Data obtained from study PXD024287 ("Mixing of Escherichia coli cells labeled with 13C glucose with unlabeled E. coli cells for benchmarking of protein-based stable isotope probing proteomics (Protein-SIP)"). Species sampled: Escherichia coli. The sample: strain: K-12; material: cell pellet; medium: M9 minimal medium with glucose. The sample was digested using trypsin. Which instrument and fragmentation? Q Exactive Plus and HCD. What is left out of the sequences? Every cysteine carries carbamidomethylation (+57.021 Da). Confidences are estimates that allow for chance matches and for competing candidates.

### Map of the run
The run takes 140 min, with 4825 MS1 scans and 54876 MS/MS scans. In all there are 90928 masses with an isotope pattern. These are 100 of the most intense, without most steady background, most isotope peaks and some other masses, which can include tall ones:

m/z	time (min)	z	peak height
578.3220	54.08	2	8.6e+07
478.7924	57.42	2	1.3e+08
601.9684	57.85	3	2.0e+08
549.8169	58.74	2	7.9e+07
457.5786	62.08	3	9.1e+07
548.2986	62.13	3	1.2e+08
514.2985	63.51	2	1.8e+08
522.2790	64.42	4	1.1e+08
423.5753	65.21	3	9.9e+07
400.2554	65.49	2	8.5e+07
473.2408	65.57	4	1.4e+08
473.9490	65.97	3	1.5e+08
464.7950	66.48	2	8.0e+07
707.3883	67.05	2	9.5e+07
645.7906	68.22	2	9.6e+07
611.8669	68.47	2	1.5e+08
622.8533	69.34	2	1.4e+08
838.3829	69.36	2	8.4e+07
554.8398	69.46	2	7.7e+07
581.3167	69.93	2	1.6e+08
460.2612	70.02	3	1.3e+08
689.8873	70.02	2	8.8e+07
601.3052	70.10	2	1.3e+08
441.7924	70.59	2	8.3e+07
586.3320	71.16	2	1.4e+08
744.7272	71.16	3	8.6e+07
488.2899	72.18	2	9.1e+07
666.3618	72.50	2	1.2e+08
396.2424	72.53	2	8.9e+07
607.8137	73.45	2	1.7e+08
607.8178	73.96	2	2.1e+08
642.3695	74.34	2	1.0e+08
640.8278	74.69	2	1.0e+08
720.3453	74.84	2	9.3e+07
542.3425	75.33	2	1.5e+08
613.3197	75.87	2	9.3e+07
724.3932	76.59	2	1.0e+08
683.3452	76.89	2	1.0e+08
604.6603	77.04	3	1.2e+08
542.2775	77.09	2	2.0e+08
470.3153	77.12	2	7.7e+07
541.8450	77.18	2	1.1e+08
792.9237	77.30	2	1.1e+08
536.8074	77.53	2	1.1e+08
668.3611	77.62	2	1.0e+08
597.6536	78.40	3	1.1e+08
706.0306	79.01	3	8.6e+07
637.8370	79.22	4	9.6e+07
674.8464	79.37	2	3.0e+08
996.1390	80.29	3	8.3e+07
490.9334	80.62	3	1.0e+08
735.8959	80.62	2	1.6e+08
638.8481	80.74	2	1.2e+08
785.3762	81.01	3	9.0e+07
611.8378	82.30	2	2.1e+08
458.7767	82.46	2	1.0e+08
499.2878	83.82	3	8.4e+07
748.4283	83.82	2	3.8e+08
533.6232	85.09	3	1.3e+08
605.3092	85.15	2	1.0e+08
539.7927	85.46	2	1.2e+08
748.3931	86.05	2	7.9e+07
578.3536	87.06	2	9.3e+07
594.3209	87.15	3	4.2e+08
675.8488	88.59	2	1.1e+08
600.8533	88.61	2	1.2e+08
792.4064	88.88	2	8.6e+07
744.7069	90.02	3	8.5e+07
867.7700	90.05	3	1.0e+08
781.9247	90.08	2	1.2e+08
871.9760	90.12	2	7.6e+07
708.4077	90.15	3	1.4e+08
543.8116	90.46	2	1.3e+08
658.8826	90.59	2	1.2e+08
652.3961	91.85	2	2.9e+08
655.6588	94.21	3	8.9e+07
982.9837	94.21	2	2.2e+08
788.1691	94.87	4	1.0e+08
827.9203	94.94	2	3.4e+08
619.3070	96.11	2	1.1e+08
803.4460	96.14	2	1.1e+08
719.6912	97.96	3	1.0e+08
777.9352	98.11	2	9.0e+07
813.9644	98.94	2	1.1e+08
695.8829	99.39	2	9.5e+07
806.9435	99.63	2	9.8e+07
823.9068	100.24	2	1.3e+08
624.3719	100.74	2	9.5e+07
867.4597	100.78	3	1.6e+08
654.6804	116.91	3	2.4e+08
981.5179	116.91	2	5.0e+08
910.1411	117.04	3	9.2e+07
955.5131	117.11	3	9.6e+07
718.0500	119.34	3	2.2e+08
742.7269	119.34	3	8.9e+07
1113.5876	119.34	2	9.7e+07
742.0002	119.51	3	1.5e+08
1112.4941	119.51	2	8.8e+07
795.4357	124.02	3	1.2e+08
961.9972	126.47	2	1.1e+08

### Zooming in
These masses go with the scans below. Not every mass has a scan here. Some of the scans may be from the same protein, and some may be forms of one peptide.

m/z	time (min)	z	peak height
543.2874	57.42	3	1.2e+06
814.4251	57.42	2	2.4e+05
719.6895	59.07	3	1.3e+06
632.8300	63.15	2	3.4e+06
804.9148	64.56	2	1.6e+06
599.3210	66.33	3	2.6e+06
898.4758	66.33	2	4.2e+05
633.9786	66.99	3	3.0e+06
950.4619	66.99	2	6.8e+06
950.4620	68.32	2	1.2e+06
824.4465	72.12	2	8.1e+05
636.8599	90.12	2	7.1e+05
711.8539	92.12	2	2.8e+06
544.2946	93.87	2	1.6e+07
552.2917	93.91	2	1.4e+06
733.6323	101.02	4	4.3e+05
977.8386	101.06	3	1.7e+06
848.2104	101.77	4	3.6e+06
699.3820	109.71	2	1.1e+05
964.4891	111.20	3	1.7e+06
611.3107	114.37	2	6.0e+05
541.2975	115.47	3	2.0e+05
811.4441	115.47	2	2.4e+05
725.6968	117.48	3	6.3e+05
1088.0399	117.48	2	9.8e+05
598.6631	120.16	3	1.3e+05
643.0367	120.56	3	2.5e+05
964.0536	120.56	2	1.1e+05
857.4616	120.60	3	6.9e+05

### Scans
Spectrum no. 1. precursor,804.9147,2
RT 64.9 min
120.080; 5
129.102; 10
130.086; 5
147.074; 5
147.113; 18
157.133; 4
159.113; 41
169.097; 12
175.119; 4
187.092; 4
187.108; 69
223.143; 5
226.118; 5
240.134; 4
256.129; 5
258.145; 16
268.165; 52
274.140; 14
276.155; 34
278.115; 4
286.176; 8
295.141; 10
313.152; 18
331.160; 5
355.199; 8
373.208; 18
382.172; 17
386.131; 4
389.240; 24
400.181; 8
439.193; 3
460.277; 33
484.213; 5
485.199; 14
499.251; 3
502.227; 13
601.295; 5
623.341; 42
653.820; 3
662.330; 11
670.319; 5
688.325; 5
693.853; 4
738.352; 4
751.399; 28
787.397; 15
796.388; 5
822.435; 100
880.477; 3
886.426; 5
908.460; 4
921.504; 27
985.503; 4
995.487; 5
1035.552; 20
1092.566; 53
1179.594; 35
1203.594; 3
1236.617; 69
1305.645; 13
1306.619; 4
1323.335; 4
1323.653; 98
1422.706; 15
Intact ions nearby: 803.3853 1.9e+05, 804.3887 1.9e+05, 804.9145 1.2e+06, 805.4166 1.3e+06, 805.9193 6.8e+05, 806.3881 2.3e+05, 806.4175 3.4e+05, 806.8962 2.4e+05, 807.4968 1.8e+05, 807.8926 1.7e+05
Best match: VSVSGSGNVAQYAIEK (confidence 0.99)
From: NADP-specific glutamate dehydrogenase (gdhA, P00370)
Ion assignments: y1 (147.11) | y2 (276.16) | y3 (389.24) | y4 (460.28) | y5 (623.34) | y6 (751.40) | y7 (822.44) | y8 (921.50) | y9 (1035.55) | y10 (1092.57) | y11 (1179.59) | y12 (1236.62) | y13 (1323.65) | y13++ (662.33) | b2 (187.11) | b3 (286.18) | b4 (373.21) | b8 (688.33) | b9 (787.40) | y1-H2O (129.10) | y1-NH3 (130.09) | y2-H2O (258.15) | y13-H2O (1305.65) | y13-NH3 (1306.62) | y13-NH3++ (653.82) | b2-H2O (169.10) | b3-H2O (268.17) | b4-H2O (355.20) | b6-H2O (499.25) | b8-H2O (670.32) | a2 (159.11) | int(SVS-H2O) (256.13) | int(SVS) (274.14) | int(SVSG) (331.16)

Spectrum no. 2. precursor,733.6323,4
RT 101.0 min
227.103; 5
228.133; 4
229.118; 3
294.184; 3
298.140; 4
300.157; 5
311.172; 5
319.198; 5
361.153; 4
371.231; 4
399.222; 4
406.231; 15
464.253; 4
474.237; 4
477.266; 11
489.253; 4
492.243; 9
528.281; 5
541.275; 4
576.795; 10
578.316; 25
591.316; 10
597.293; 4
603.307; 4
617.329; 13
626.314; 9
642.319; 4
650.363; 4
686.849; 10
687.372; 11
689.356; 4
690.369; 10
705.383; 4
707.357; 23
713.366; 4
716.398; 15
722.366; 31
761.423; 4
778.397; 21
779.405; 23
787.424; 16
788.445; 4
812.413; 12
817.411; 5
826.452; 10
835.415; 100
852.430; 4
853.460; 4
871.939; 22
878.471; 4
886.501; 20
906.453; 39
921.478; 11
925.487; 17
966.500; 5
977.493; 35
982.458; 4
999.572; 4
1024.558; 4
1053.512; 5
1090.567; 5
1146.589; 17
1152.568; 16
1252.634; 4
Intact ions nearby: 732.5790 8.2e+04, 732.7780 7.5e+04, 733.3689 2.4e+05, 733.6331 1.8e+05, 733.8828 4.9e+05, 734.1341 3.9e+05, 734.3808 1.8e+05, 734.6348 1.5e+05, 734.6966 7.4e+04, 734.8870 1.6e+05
Best match: AGYSLVVADRNPEAIADVIAAGAETASTAK (confidence 0.99)
From: 2-hydroxy-3-oxopropionate reductase (garR, P0ABQ2)
Ion assignments: y3 (319.20) | y4 (406.23) | y5 (477.27) | y6 (578.32) | y7 (707.36) | y8 (778.40) | y9 (835.42) | y10 (906.45) | y11 (977.49) | y11++ (489.25) | y12 (1090.57) | b5 (492.24) | b6 (591.32) | b8 (761.42) | b11 (1146.59) | b13++ (686.85) | b14++ (722.37) | b17++ (871.94) | b18++ (921.48) | y7-H2O (689.36) | y9-H2O (817.41) | b4-H2O (361.15) | b5-H2O (474.24) | b14-H2O++ (713.37) | a5 (464.25) | int(PE) (227.10) | int(PEA) (298.14) | int(IAD) (300.16) | int(IADV) (399.22)
Another precursor seems to contribute: NLQQSAPINFSLVAVNLDQK (3+), giving b2 (228.13) | y5 (617.33) | b6 (642.32) | y6 (716.40) | y8 (886.50) | b9 (966.50)

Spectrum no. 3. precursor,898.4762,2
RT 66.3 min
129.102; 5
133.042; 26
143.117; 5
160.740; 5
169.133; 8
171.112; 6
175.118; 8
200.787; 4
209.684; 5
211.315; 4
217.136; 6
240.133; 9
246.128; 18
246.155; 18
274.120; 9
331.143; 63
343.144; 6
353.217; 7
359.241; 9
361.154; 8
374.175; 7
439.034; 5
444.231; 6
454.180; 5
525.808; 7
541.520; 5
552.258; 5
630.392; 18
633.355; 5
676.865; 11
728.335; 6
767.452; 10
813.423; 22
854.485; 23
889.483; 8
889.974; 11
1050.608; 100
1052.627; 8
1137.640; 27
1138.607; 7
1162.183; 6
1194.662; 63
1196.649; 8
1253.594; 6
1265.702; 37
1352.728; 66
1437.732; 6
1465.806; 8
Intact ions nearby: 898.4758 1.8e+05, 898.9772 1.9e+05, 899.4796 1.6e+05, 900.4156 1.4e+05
Best match: GICLSAGSPVSHSALIAR (confidence 0.99)
From: PEP-dependent dihydroxyacetone kinase, phosphoryl donor subunit DhaM (dhaM, P37349)
Ion assignments: y1 (175.12) | y2 (246.16) | y3 (359.24) | y6 (630.39) | y7 (767.45) | y8 (854.49) | y10 (1050.61) | y10++ (525.81) | y11 (1137.64) | y12 (1194.66) | y13 (1265.70) | y13++ (633.36) | y14 (1352.73) | y14++ (676.87) | y15 (1465.81) | y16++ (813.42) | b2 (171.11) | b3 (331.14) | b4 (444.23) | b13 (1253.59) | b15 (1437.73) | b8-H2O (728.34) | a2 (143.12) | precursor-H2O++ (889.48) | precursor-NH3++ (889.97) | int(IC-CO) (246.13) | int(IC) (274.12) | int(CLS-H2O) (343.14) | int(CLS) (361.15) | imm C(cam) (133.04)

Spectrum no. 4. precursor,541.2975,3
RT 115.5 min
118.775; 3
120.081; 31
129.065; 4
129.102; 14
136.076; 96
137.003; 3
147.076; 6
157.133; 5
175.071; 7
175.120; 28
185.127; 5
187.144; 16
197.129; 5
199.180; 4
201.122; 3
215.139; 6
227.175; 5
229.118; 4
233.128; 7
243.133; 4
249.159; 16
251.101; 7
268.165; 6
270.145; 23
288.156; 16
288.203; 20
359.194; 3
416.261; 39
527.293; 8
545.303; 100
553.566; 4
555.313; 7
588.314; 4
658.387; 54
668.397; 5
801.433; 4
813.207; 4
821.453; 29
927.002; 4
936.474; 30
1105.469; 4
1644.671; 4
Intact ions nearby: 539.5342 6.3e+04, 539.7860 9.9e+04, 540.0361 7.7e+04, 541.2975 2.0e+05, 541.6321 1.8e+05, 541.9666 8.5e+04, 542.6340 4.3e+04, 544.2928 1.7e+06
Best match: SSLLATLDYLEQLR (confidence 0.99)
From: Flagella synthesis protein FlgN (flgN, P43533)
Ion assignments: y1 (175.12) | y2 (288.20) | y3 (416.26) | y4 (545.30) | y5 (658.39) | y6 (821.45) | y7 (936.47) | b2 (175.07) | b3 (288.16) | b8 (801.43) | y4-H2O (527.29) | b3-H2O (270.15) | b6-H2O (555.31) | b7-H2O (668.40) | a2 (147.08) | int(LA-CO) (157.13) | int(LA) (185.13) | int(TL-CO) (187.14) | int(TL-H2O) (197.13) | int(LL-CO) (199.18) | int(SL) (201.12) | int(TL) (215.14) | int(LL) (227.18) | int(LD) (229.12) | int(LE) (243.13) | imm Y (136.08)

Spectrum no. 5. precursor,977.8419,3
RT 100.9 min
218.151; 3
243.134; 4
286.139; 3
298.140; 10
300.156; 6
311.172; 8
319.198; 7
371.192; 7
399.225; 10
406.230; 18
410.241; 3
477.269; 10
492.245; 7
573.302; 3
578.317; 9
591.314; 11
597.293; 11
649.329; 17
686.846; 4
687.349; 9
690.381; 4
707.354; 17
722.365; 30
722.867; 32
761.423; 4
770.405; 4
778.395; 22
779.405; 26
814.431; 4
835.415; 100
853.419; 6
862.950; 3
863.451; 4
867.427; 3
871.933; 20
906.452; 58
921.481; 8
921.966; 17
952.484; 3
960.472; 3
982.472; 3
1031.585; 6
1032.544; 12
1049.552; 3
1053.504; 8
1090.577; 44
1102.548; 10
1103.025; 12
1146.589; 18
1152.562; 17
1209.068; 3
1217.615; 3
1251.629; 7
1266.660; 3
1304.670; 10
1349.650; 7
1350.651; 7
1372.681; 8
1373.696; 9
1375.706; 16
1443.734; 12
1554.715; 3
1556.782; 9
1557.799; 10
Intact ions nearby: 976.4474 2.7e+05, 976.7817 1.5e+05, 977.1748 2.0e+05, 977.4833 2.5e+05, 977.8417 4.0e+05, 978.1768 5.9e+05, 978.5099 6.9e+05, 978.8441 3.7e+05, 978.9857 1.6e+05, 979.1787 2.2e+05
Same neutral mass as scan 2, in a different charge state and at about the same time. The peaks in common include that scan's y4, y5, y6, y7, y8, y9, y10 and y12.
Best match: AGYSLVVADRNPEAIADVIAAGAETASTAK (confidence 0.99)
From: 2-hydroxy-3-oxopropionate reductase (garR, P0ABQ2)
Ion assignments: y2 (218.15) | y3 (319.20) | y4 (406.23) | y5 (477.27) | y6 (578.32) | y7 (707.35) | y8 (778.40) | y9 (835.42) | y10 (906.45) | y12 (1090.58) | y14 (1304.67) | y15 (1375.71) | b5 (492.25) | b6 (591.31) | b7 (690.38) | b8 (761.42) | b10 (1032.54) | b11 (1146.59) | b13 (1372.68) | b13++ (686.85) | b14 (1443.73) | b14++ (722.37) | b16++ (814.43) | b17++ (871.93) | b18++ (921.48) | y11-NH3 (960.47) | b6-H2O (573.30) | int(VAD) (286.14) | int(PEA) (298.14) | int(IAD) (300.16) | int(AIAD) (371.19) | int(IADV) (399.23) | b14++ iso1 (722.87) | b13 iso1 (1373.70)

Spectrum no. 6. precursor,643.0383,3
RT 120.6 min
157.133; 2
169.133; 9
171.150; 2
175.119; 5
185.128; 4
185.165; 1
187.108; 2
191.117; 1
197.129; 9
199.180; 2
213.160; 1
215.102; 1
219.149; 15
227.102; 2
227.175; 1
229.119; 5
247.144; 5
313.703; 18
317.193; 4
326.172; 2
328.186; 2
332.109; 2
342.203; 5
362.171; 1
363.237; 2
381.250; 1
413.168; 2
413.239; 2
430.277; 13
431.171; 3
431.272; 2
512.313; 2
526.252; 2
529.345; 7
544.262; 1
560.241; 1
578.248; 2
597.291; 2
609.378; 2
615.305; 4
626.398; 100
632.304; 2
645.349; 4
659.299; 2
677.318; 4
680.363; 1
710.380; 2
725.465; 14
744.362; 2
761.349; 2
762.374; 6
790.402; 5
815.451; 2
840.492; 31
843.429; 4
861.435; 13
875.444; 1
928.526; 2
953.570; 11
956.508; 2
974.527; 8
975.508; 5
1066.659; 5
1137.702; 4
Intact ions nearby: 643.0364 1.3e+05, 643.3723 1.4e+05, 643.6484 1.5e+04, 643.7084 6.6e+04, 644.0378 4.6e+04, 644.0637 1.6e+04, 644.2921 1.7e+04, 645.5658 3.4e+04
Best match: FVSEDVLALLDVPVLAAR (confidence 0.90)
From: RecBCD enzyme subunit RecC (recC, P07648)
Ion assignments: y1 (175.12) | y3 (317.19) | y4 (430.28) | y5 (529.35) | y6 (626.40) | y6++ (313.70) | y7 (725.47) | y7++ (363.24) | y8 (840.49) | y9 (953.57) | y10 (1066.66) | y11 (1137.70) | b2 (247.14) | b5 (578.25) | b6 (677.32) | b7 (790.40) | b8 (861.44) | b9 (974.53) | b5-H2O (560.24) | b6-H2O (659.30) | b8-H2O (843.43) | b9-H2O (956.51) | a2 (219.15) | int(LA-CO) (157.13) | int(VP-CO) (169.13) | int(LA) (185.13) | int(VL-CO) (185.17) | int(VS) (187.11) | int(VP) (197.13) | int(LL-CO) (199.18) | int(VL) (213.16) | int(DV) (215.10) | int(LL) (227.18) | int(LD) (229.12) | int(DVL) (328.19) | int(SED) (332.11) | int(LLD) (342.20) | int(PVLA) (381.25) | int(ALLD) (413.24)

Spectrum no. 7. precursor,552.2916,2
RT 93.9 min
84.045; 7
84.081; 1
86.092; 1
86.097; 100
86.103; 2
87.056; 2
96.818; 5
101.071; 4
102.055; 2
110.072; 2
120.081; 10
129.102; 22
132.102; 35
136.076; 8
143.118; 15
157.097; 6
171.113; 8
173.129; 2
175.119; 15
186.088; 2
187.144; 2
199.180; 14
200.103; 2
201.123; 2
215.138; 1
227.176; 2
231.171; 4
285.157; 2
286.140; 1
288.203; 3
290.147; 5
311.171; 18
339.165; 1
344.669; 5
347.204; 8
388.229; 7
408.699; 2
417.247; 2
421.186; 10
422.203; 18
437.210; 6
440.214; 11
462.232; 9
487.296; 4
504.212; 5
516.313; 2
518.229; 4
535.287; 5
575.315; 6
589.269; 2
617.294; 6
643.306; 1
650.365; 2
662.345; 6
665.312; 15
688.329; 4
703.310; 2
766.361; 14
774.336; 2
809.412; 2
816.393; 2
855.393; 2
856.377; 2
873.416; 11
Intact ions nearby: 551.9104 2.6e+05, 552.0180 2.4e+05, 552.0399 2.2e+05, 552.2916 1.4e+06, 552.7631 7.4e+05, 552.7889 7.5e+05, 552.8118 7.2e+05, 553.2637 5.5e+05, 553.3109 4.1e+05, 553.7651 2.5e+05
Best match: VADAM[Oxidation]LAQGVI (confidence 0.99)
From: NADP-specific glutamate dehydrogenase (gdhA, P00370)
Ion assignments: y1 (132.10) | y2 (231.17) | b2 (171.11) | b3 (286.14) | b5 (504.21) | b6 (617.29) | b7 (688.33) | b8 (816.39) | b9 (873.42) | b4-H2O (339.17) | b5-CH4SO (440.21) | b9-CH4SO (809.41) | a2 (143.12) | int(GV-CO) (129.10) | int(GV) (157.10) | int(QG) (186.09) | int(AQ) (200.10) | int(QGV) (285.16) | imm Q-NH3 (84.05) | imm L/I (86.10) | imm Q (101.07)

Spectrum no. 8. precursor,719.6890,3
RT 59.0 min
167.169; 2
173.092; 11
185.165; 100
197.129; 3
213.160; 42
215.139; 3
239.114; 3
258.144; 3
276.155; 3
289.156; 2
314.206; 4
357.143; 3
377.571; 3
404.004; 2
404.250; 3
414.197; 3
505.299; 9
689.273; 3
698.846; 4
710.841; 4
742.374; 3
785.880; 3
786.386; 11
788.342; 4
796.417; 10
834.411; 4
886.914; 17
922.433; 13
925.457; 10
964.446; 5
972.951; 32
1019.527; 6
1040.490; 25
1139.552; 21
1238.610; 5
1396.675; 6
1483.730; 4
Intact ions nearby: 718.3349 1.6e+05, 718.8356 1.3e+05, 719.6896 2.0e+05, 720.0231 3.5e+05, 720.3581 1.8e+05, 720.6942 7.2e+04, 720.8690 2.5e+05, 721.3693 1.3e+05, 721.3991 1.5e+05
Best match: VITASDSSGTVVDESGFTKEK (confidence 0.99)
From: NADP-specific glutamate dehydrogenase (gdhA, P00370)
Ion assignments: y2 (276.16) | y3 (404.25) | y4 (505.30) | y7 (796.42) | y8 (925.46) | y9 (1040.49) | y10 (1139.55) | y11 (1238.61) | y13 (1396.68) | y13++ (698.85) | y14 (1483.73) | y14++ (742.37) | y15++ (785.88) | y17++ (886.91) | y18++ (922.43) | y19++ (972.95) | b2 (213.16) | b3 (314.21) | y2-H2O (258.14) | y19-NH3++ (964.45) | a2 (185.17) | int(TA) (173.09) | int(IT-H2O) (197.13) | int(IT) (215.14)

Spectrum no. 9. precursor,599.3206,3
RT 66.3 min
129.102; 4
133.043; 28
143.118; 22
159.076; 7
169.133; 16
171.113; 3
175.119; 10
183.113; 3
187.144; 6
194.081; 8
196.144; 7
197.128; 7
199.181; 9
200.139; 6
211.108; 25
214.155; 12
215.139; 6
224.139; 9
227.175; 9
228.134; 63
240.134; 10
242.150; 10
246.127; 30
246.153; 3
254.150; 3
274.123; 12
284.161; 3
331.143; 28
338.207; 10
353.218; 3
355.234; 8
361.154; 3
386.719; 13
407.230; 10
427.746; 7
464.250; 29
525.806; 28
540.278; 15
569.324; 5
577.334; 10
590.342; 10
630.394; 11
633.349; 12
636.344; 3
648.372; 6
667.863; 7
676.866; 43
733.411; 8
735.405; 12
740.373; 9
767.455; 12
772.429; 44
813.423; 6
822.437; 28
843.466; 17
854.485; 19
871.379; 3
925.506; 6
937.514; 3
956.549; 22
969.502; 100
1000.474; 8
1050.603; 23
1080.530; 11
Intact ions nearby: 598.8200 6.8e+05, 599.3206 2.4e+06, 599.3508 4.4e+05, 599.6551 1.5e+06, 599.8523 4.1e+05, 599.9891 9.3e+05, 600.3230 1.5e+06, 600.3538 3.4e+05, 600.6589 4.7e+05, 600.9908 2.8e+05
The same neutral mass as scan 3, in a different charge state and at about the same time. Recurring here: that scan's y6, y7, y8, y10, y10++, y13++, y14++ and y16++.
Best match: GICLSAGSPVSHSALIAR (confidence 0.99)
From: PEP-dependent dihydroxyacetone kinase, phosphoryl donor subunit DhaM (dhaM, P37349)
Ion assignments: y1 (175.12) | y2 (246.15) | y6 (630.39) | y7 (767.46) | y8 (854.49) | y8++ (427.75) | y10 (1050.60) | y10++ (525.81) | y11++ (569.32) | y13++ (633.35) | y14++ (676.87) | y15++ (733.41) | y16++ (813.42) | b2 (171.11) | b3 (331.14) | y14-H2O++ (667.86) | a2 (143.12) | int(SPV) (284.16) | int(CLS) (361.15) | imm C(cam) (133.04)
Another precursor seems to contribute: VQFSSAIGPYK (2+), giving b2 (228.13) | y3 (407.23) | y4 (464.25) | y5 (577.33) | y6 (648.37) | y7 (735.41) | y8 (822.44) | y9 (969.50)

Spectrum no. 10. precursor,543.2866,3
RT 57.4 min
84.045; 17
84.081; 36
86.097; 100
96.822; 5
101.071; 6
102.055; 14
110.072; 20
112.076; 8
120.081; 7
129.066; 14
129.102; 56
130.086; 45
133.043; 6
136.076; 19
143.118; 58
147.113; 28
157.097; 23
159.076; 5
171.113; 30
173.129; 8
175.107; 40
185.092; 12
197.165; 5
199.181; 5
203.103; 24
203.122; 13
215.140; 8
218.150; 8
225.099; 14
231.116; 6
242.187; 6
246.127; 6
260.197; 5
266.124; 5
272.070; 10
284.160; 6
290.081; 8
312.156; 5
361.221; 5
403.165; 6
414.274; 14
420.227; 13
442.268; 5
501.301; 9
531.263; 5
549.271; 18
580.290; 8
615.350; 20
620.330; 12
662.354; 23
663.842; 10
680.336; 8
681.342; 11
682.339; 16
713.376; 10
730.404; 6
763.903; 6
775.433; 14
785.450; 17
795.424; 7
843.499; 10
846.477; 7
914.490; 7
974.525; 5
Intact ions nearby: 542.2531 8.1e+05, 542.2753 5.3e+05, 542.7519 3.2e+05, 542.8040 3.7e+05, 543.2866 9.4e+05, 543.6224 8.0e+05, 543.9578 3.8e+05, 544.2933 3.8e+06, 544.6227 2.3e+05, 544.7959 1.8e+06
Best match: TTVSHQQALLECLK (confidence 0.99)
From: Divalent-cation tolerance protein CutA (cutA, P69489)
Ion assignments: y1 (147.11) | y2 (260.20) | y3 (420.23) | y4 (549.27) | y5 (662.35) | y6 (775.43) | y7 (846.48) | y8 (974.53) | y10++ (620.33) | y11++ (663.84) | y12++ (713.38) | y13++ (763.90) | b2 (203.10) | y1-H2O (129.10) | y1-NH3 (130.09) | y2-H2O (242.19) | y4-H2O (531.26) | b2-H2O (185.09) | b3-H2O (284.16) | a2 (175.11) | int(SH) (225.10) | int(HQ) (266.12) | int(EC-H2O) (272.07) | int(EC) (290.08) | int(LEC) (403.17) | imm E-H2O (84.05) | imm K-NH3 (84.08) | imm L/I (86.10) | imm Q (101.07) | imm E (102.06) | imm H (110.07) | imm C(cam) (133.04)

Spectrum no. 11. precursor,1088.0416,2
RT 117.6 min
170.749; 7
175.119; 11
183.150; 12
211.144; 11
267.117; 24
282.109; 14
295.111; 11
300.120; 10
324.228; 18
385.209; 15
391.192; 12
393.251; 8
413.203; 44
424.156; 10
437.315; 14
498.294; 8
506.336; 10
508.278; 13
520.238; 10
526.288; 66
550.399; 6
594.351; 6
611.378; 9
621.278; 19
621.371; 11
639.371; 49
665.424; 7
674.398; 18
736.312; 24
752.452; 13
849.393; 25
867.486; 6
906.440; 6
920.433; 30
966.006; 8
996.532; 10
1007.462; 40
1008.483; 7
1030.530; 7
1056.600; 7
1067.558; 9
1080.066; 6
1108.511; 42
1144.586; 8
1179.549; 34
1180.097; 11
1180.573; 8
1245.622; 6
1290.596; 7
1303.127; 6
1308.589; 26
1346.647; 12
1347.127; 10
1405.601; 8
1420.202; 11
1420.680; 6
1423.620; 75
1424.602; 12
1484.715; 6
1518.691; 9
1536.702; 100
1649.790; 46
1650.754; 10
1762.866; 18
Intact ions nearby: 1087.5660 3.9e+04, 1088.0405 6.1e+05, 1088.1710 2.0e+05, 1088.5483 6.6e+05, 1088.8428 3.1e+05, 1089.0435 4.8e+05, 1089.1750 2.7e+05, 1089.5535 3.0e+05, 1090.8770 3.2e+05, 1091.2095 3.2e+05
Best match: DSPILILDEATSALDTESER (confidence 0.99)
From: ATP-dependent lipid A-core flippase (msbA, P60753)
Ion assignments: y1 (175.12) | y3 (391.19) | y4 (520.24) | y5 (621.28) | y6 (736.31) | y7 (849.39) | y8 (920.43) | y9 (1007.46) | y10 (1108.51) | y11 (1179.55) | y12 (1308.59) | y13 (1423.62) | y14 (1536.70) | y15 (1649.79) | y16 (1762.87) | y19++ (1030.53) | b3 (300.12) | b4 (413.20) | b5 (526.29) | b6 (639.37) | b7 (752.45) | b8 (867.49) | b9 (996.53) | b10 (1067.56) | y12-H2O (1290.60) | y13-H2O (1405.60) | y14-H2O (1518.69) | b3-H2O (282.11) | b5-H2O (508.28) | b6-H2O (621.37) | a4 (385.21) | a5 (498.29) | a6 (611.38) | int(PI-CO) (183.15) | int(PI) (211.14) | int(PIL) (324.23) | int(PILI) (437.32) | int(PILIL) (550.40) | int(PILILD) (665.42)

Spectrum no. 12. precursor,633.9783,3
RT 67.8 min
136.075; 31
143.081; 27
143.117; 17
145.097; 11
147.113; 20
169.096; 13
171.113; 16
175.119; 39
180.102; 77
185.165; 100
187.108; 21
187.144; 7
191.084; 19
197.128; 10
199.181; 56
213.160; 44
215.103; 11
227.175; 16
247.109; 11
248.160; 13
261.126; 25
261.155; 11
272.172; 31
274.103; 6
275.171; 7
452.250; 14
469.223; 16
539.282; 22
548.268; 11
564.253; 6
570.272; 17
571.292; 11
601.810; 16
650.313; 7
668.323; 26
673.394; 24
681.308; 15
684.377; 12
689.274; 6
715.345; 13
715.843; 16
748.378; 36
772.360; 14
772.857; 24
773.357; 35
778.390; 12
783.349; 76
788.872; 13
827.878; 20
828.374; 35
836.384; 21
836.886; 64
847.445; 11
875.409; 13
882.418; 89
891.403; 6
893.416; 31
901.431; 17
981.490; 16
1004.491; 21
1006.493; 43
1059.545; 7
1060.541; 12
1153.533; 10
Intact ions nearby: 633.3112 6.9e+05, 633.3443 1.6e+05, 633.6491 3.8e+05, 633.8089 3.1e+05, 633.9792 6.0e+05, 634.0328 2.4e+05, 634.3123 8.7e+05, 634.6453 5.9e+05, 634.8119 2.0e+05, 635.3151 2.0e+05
Against scan 8, the neutral mass is about 257.13 Da lighter. The peaks in common include scan 8's b2. Shifted by that mass: that scan's y3 to 147.11 (y1 here), y4 to 248.16 (y2 here), y7 to 539.28 (y5 here), y8 to 668.32 (y6 here), y9 to 783.35 (y7 here).
Best match: VITASDSSGTVVDESGFTK (confidence 0.99)
From: NADP-specific glutamate dehydrogenase (gdhA, P00370)
Ion assignments: y1 (147.11) | y2 (248.16) | y4 (452.25) | y5 (539.28) | y6 (668.32) | y7 (783.35) | y8 (882.42) | y9 (981.49) | b2 (213.16) | y6-H2O (650.31) | b10-H2O (901.43) | a2 (185.17) | int(ASD) (274.10)

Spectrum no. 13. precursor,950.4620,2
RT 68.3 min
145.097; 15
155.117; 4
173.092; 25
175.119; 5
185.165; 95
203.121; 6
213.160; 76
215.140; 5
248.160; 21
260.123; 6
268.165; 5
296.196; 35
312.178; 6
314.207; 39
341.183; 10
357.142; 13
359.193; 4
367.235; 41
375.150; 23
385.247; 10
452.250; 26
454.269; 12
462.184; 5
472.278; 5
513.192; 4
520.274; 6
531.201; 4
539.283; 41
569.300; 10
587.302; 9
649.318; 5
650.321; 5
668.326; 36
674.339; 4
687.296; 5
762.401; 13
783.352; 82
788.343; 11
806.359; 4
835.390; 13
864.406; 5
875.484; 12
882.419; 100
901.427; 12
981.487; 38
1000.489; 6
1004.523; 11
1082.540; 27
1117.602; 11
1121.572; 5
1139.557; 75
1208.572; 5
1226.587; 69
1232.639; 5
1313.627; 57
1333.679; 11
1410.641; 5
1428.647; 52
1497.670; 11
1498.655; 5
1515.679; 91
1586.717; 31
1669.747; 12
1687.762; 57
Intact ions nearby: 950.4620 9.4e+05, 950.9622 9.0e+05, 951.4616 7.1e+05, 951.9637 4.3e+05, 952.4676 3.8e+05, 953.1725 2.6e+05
The same neutral mass as scan 12, at another charge. Shared peaks include that scan's b2, y2, y4, y5, y6, y7, y8 and y9.
Best match: VITASDSSGTVVDESGFTK (confidence 0.99)
From: NADP-specific glutamate dehydrogenase (gdhA, P00370)
Ion assignments: y2 (248.16) | y4 (452.25) | y5 (539.28) | y6 (668.33) | y7 (783.35) | y8 (882.42) | y9 (981.49) | y10 (1082.54) | y11 (1139.56) | y12 (1226.59) | y13 (1313.63) | y14 (1428.65) | y15 (1515.68) | y16 (1586.72) | y17 (1687.76) | b2 (213.16) | b3 (314.21) | b4 (385.25) | b5 (472.28) | b6 (587.30) | b7 (674.34) | y6-H2O (650.32) | y8-H2O (864.41) | y12-H2O (1208.57) | y14-H2O (1410.64) | y15-H2O (1497.67) | y15-NH3 (1498.66) | y17-H2O (1669.75) | b3-H2O (296.20) | b4-H2O (367.24) | b5-H2O (454.27) | b10-H2O (901.43) | b11-H2O (1000.49) | a2 (185.17) | int(TA-CO) (145.10) | int(TA) (173.09) | int(IT) (215.14) | int(TAS) (260.12) | int(TASD) (375.15)

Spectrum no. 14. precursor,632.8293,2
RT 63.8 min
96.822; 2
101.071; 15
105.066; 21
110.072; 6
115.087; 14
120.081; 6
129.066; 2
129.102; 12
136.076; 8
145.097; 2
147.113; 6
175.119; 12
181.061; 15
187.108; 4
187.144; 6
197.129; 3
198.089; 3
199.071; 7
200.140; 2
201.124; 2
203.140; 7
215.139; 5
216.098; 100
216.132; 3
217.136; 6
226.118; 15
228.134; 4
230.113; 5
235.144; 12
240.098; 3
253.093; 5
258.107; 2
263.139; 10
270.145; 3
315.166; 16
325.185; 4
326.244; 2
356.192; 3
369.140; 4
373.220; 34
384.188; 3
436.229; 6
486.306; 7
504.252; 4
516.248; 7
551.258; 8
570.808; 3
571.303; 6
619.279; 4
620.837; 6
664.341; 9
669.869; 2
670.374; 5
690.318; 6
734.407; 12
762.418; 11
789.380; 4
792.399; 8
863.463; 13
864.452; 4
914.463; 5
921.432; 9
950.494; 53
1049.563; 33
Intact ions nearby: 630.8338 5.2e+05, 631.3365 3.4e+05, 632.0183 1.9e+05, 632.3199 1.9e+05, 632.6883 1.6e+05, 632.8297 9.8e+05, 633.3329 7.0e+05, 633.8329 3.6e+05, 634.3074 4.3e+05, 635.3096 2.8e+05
Best match: SQVSTEFIPTR (confidence 0.99)
From: Molybdenum cofactor biosynthesis protein B (moaB, P0AF00)
Ion assignments: y1 (175.12) | y3 (373.22) | y4 (486.31) | y6 (762.42) | y7 (863.46) | y8 (950.49) | y9 (1049.56) | b2 (216.10) | b3 (315.17) | y3-NH3 (356.19) | b2-H2O (198.09) | b2-NH3 (199.07) | b4-H2O (384.19) | int(VS) (187.11) | int(QV-CO) (200.14) | int(QV) (228.13) | imm Q (101.07) | imm F (120.08)

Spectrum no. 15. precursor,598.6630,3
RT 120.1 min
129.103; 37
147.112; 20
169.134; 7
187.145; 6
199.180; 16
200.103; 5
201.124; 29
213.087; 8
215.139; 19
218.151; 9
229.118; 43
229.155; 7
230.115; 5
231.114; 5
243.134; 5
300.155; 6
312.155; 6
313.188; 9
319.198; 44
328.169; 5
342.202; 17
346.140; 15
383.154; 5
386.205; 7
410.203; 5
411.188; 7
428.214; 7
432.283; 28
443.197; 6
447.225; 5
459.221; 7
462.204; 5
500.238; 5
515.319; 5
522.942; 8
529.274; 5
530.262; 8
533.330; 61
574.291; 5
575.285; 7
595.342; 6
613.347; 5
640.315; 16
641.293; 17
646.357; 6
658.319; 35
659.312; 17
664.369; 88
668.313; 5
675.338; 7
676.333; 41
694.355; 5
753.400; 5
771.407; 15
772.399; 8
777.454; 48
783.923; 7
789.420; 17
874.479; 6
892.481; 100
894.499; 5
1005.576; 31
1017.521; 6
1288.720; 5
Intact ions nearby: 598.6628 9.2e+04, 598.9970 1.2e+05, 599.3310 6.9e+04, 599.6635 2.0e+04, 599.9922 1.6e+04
Best match: QAIDFTLLDLMTLTAK (confidence 0.99)
From: PEP-dependent dihydroxyacetone kinase, phosphoryl donor subunit DhaM (dhaM, P37349)
Ion assignments: y1 (147.11) | y2 (218.15) | y3 (319.20) | y4 (432.28) | y5 (533.33) | y6 (664.37) | y7 (777.45) | y8 (892.48) | y9 (1005.58) | b2 (200.10) | b3 (313.19) | b4 (428.21) | b5 (575.29) | b6 (676.33) | b7 (789.42) | b9 (1017.52) | y1-H2O (129.10) | y2-NH3 (201.12) | y5-H2O (515.32) | y6-H2O (646.36) | y8-H2O (874.48) | b4-H2O (410.20) | b4-NH3 (411.19) | b6-H2O (658.32) | b6-NH3 (659.31) | b7-H2O (771.41) | b7-NH3 (772.40) | int(TL-CO) (187.15) | int(TL) (215.14) | int(ID) (229.12) | int(AID) (300.16) | int(LLD) (342.20) | int(AIDF) (447.23)

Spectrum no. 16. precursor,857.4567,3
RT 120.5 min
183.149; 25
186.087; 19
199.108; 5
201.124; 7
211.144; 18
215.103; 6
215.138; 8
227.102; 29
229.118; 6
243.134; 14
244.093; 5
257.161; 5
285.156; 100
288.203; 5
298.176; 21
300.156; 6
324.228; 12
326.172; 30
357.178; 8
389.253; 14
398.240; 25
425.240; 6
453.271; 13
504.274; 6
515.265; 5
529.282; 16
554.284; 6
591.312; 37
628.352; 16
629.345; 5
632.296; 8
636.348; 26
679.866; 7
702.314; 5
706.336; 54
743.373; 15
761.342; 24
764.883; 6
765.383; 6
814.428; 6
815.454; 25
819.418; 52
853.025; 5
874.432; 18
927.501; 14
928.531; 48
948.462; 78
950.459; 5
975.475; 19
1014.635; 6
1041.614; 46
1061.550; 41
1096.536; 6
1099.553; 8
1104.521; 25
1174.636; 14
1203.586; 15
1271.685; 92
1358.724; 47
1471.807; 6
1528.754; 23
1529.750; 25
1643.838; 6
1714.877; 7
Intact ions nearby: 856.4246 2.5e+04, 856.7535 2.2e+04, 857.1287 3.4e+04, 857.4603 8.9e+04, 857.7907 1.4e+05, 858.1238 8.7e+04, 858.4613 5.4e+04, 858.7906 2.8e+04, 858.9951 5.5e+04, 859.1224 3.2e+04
Best match: NAVIMVDLAGDISPLLELDSDTLR (confidence 0.90)
From: Exodeoxyribonuclease I (sbcB, P04995)
Ion assignments: y2 (288.20) | y3 (389.25) | y4 (504.27) | y5 (591.31) | y6 (706.34) | y7 (819.42) | y8 (948.46) | y9 (1061.55) | y10 (1174.64) | y11 (1271.69) | y11++ (636.35) | y12 (1358.72) | y12++ (679.87) | y13 (1471.81) | y15 (1643.84) | y16 (1714.88) | b2 (186.09) | b3 (285.16) | b4 (398.24) | b5 (529.28) | b6 (628.35) | b7 (743.37) | b9 (927.50) | b11 (1099.55) | a3 (257.16) | int(PL-CO) (183.15) | int(IS) (201.12) | int(PL) (211.14) | int(VD) (215.10) | int(TL) (215.14) | int(DL) (229.12) | int(LE) (243.13) | int(AGD) (244.09) | int(ISP) (298.18) | int(DLA) (300.16) | int(PLL) (324.23) | int(DLAG) (357.18) | int(PLLE) (453.27)
Another precursor seems to contribute: RNFNLLGLLPEVVETIEEQAER (3+), giving y5 (632.30) | y6 (761.34) | b7 (815.45) | y7 (874.43) | b8 (928.53) | y8 (975.48) | y9 (1104.52) | y10 (1203.59) | y13 (1528.75)

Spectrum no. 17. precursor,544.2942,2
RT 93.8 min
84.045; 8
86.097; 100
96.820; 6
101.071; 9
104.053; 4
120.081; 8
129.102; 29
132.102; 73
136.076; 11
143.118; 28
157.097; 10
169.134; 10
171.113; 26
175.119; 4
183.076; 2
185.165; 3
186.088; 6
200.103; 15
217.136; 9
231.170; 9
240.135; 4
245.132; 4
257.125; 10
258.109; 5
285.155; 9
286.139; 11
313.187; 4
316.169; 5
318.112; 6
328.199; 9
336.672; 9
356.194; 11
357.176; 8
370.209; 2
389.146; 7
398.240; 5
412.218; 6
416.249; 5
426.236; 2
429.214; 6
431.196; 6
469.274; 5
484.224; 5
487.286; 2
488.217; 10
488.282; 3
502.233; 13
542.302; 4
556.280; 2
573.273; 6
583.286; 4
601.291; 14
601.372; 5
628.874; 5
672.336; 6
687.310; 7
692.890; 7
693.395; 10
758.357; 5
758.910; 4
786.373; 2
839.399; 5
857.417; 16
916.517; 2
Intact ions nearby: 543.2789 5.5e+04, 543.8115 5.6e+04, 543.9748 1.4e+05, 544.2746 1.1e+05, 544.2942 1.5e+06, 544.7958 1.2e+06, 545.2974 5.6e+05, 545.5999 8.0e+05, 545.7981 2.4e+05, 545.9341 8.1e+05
Compared with scan 7, the neutral mass is about 15.99 Da lighter. The peaks in common include that scan's b2, b3, y1 and y2. Moved by the same mass: that scan's b5 to 488.22, b7 to 672.34, b9 to 857.42.
Best match: VADAMLAQGVI (confidence 0.99)
From: NADP-specific glutamate dehydrogenase (gdhA, P00370)
Ion assignments: y1 (132.10) | y2 (231.17) | y4 (416.25) | y5 (487.29) | b2 (171.11) | b3 (286.14) | b4 (357.18) | b5 (488.22) | b7 (672.34) | b9 (857.42) | y4-H2O (398.24) | b6-H2O (583.29) | b9-H2O (839.40) | a2 (143.12) | int(GV-CO) (129.10) | int(GV) (157.10) | int(QG) (186.09) | int(AQ) (200.10) | int(ML-CO) (217.14) | int(ML) (245.13) | int(AQG) (257.13) | int(ADA) (258.11) | int(QGV) (285.16) | int(LAQ) (313.19) | int(AML) (316.17) | int(DAM) (318.11) | int(AQGV) (356.19) | int(LAQG) (370.21) | int(ADAM) (389.15) | int(DAML) (431.20) | imm Q-NH3 (84.05) | imm L/I (86.10) | imm Q (101.07) | imm M (104.05)

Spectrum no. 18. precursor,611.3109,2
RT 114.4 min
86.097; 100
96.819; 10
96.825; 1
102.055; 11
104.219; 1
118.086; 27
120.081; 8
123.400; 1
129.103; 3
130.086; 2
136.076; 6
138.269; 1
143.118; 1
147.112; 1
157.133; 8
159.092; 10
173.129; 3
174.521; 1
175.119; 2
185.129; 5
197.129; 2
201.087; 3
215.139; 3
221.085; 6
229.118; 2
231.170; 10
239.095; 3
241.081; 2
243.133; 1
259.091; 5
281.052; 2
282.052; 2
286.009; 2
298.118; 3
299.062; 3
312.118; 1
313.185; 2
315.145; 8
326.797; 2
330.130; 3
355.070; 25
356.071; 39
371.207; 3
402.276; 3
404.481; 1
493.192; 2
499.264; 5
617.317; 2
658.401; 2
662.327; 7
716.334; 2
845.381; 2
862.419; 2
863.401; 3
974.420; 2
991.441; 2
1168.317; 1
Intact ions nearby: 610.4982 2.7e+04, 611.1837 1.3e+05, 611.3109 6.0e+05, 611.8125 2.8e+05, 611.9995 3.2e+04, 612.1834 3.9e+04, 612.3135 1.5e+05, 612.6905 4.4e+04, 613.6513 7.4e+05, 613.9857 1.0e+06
Best match: ALWQYAEEIV (confidence 0.99)
From: Exodeoxyribonuclease I (sbcB, P04995)
Ion assignments: y1 (118.09) | y2 (231.17) | b2 (185.13) | b3 (371.21) | b4 (499.26) | b5 (662.33) | b7 (862.42) | b8 (991.44) | b6-NH3 (716.33) | b7-NH3 (845.38) | b8-NH3 (974.42) | a2 (157.13) | int(AE) (201.09) | int(EI-CO) (215.14) | int(EE-H2O) (241.08) | int(EI) (243.13) | int(EE) (259.09) | int(AEE-H2O) (312.12) | int(WQ) (315.15) | int(AEE) (330.13) | int(YAEE) (493.19) | imm L/I (86.10) | imm E (102.06) | imm Y (136.08) | imm W (159.09)

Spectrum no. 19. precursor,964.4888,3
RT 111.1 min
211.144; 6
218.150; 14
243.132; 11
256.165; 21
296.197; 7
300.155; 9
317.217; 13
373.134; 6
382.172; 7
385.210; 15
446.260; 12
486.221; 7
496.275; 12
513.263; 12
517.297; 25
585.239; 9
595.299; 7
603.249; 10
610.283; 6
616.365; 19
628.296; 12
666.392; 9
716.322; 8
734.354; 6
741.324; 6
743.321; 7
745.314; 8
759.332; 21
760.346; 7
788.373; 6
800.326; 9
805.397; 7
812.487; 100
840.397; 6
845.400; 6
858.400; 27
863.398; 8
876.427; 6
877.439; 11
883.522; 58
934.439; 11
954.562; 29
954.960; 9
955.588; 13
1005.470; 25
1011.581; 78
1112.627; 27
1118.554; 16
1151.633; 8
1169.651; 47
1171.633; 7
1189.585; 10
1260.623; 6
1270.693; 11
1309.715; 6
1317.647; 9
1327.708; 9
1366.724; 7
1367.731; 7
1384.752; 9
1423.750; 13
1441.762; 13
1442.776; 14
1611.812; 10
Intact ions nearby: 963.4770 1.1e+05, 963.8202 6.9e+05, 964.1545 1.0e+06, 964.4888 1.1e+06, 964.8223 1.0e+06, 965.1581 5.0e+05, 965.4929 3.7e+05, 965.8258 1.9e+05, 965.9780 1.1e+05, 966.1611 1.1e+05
Best match: unassigned
Seems to contain ions of: AALEGADMVFIAAGMGGGTGTGAAPVVAEVAK (3+), giving y2 (218.15) | b3 (256.17) | y3 (317.22) | b4 (385.21) | y4 (446.26) | b6 (513.26) | y5 (517.30) | y6 (616.37) | b7 (628.30) | b8 (759.33) | y8 (812.49) | b9 (858.40) | y9 (883.52) | y10 (954.56) | b10 (1005.47) | y11 (1011.58) | y12 (1112.63) | b11 (1118.55) | y13 (1169.65) | b12 (1189.59) | b13 (1260.62) | y14 (1270.69) | b14 (1317.65) | y16 (1384.75) | y17 (1441.76)

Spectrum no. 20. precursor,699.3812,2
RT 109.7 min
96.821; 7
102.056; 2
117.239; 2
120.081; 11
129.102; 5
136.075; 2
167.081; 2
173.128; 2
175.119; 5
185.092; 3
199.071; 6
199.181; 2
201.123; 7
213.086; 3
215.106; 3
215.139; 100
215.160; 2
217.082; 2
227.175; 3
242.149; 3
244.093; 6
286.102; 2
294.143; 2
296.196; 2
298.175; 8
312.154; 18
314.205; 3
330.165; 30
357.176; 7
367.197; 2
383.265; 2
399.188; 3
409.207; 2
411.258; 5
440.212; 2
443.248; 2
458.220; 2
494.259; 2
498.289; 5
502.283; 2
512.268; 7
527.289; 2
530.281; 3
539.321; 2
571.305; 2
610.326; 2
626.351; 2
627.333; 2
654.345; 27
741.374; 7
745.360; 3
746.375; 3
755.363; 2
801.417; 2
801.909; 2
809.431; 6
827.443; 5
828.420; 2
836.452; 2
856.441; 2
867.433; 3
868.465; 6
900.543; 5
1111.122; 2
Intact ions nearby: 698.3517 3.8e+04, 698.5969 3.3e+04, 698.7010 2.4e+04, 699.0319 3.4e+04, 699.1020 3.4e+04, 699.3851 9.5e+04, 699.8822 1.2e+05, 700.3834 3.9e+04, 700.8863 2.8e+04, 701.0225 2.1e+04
Best match: ESLLSPSLIQDPV (confidence 0.99)
From: Flagellar secretion chaperone FliS (fliS, P26608)
Ion assignments: y2 (215.14) | y4 (458.22) | y5 (571.31) | y8 (868.47) | b2 (217.08) | b3 (330.17) | b4 (443.25) | b5 (530.28) | b6 (627.33) | b8 (827.44) | y4-H2O (440.21) | b2-H2O (199.07) | b3-H2O (312.15) | b5-H2O (512.27) | b8-H2O (809.43) | a1 (102.06) | a5 (502.28) | int(SP-H2O) (167.08) | int(SL-CO) (173.13) | int(SP) (185.09) | int(LL-CO) (199.18) | int(SL) (201.12) | int(DP) (213.09) | int(LL) (227.18) | int(IQ) (242.15) | int(QD) (244.09) | int(SLL-H2O) (296.20) | int(LSP) (298.18) | int(SLL) (314.21) | int(IQD) (357.18) | int(LLSP) (411.26) | int(PSLIQD) (654.35)

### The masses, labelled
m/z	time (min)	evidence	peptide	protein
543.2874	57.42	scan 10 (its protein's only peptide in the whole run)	TTVSHQQALLECLK	cutA (rests on one peptide)
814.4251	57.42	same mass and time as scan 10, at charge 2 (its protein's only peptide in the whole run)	TTVSHQQALLECLK	cutA (rests on one peptide)
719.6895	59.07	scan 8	VITASDSSGTVVDESGFTKEK	gdhA
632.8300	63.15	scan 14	SQVSTEFIPTR	moaB
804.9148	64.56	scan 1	VSVSGSGNVAQYAIEK	gdhA
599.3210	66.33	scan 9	GICLSAGSPVSHSALIAR	dhaM
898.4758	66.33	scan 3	GICLSAGSPVSHSALIAR	dhaM
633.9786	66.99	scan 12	VITASDSSGTVVDESGFTK	gdhA
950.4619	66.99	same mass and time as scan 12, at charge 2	VITASDSSGTVVDESGFTK	gdhA
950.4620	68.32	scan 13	VITASDSSGTVVDESGFTK	gdhA
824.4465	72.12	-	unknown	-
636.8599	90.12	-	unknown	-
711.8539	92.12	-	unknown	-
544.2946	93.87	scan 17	VADAMLAQGVI	gdhA
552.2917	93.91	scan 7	VADAM[Oxidation]LAQGVI	gdhA
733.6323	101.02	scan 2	AGYSLVVADRNPEAIADVIAAGAETASTAK	garR
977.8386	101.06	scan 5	AGYSLVVADRNPEAIADVIAAGAETASTAK	garR
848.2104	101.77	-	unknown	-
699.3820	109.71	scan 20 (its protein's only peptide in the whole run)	ESLLSPSLIQDPV	fliS (rests on one peptide)
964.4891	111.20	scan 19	unknown	-
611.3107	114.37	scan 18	ALWQYAEEIV	sbcB
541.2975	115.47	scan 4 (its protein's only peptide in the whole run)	SSLLATLDYLEQLR	flgN (rests on one peptide)
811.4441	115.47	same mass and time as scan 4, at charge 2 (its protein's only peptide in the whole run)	SSLLATLDYLEQLR	flgN (rests on one peptide)
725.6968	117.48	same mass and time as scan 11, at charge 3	DSPILILDEATSALDTESER	msbA
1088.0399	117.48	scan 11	DSPILILDEATSALDTESER	msbA
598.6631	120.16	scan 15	QAIDFTLLDLMTLTAK	dhaM
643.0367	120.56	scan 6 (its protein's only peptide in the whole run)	FVSEDVLALLDVPVLAAR	recC (rests on one peptide)
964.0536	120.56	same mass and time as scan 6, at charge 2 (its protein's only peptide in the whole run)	FVSEDVLALLDVPVLAAR	recC (rests on one peptide)
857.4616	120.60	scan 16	NAVIMVDLAGDISPLLELDSDTLR	sbcB

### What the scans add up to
- Scans 1, 7, 8, 12, 13 and 17: 4 peptides of NADP-specific glutamate dehydrogenase (gdhA, P00370). These scans cover residues 235-250, 258-278 and 437-447 of its 447 residues.
- Scans 3, 9 and 15: 2 peptides of PEP-dependent dihydroxyacetone kinase, phosphoryl donor subunit DhaM (dhaM, P37349). These scans cover residues 287-302 and 419-436 of its 472 residues.
- Scans 16 and 18: 2 peptides of Exodeoxyribonuclease I (sbcB, P04995). These scans cover residues 257-280 and 466-475 of its 475 residues.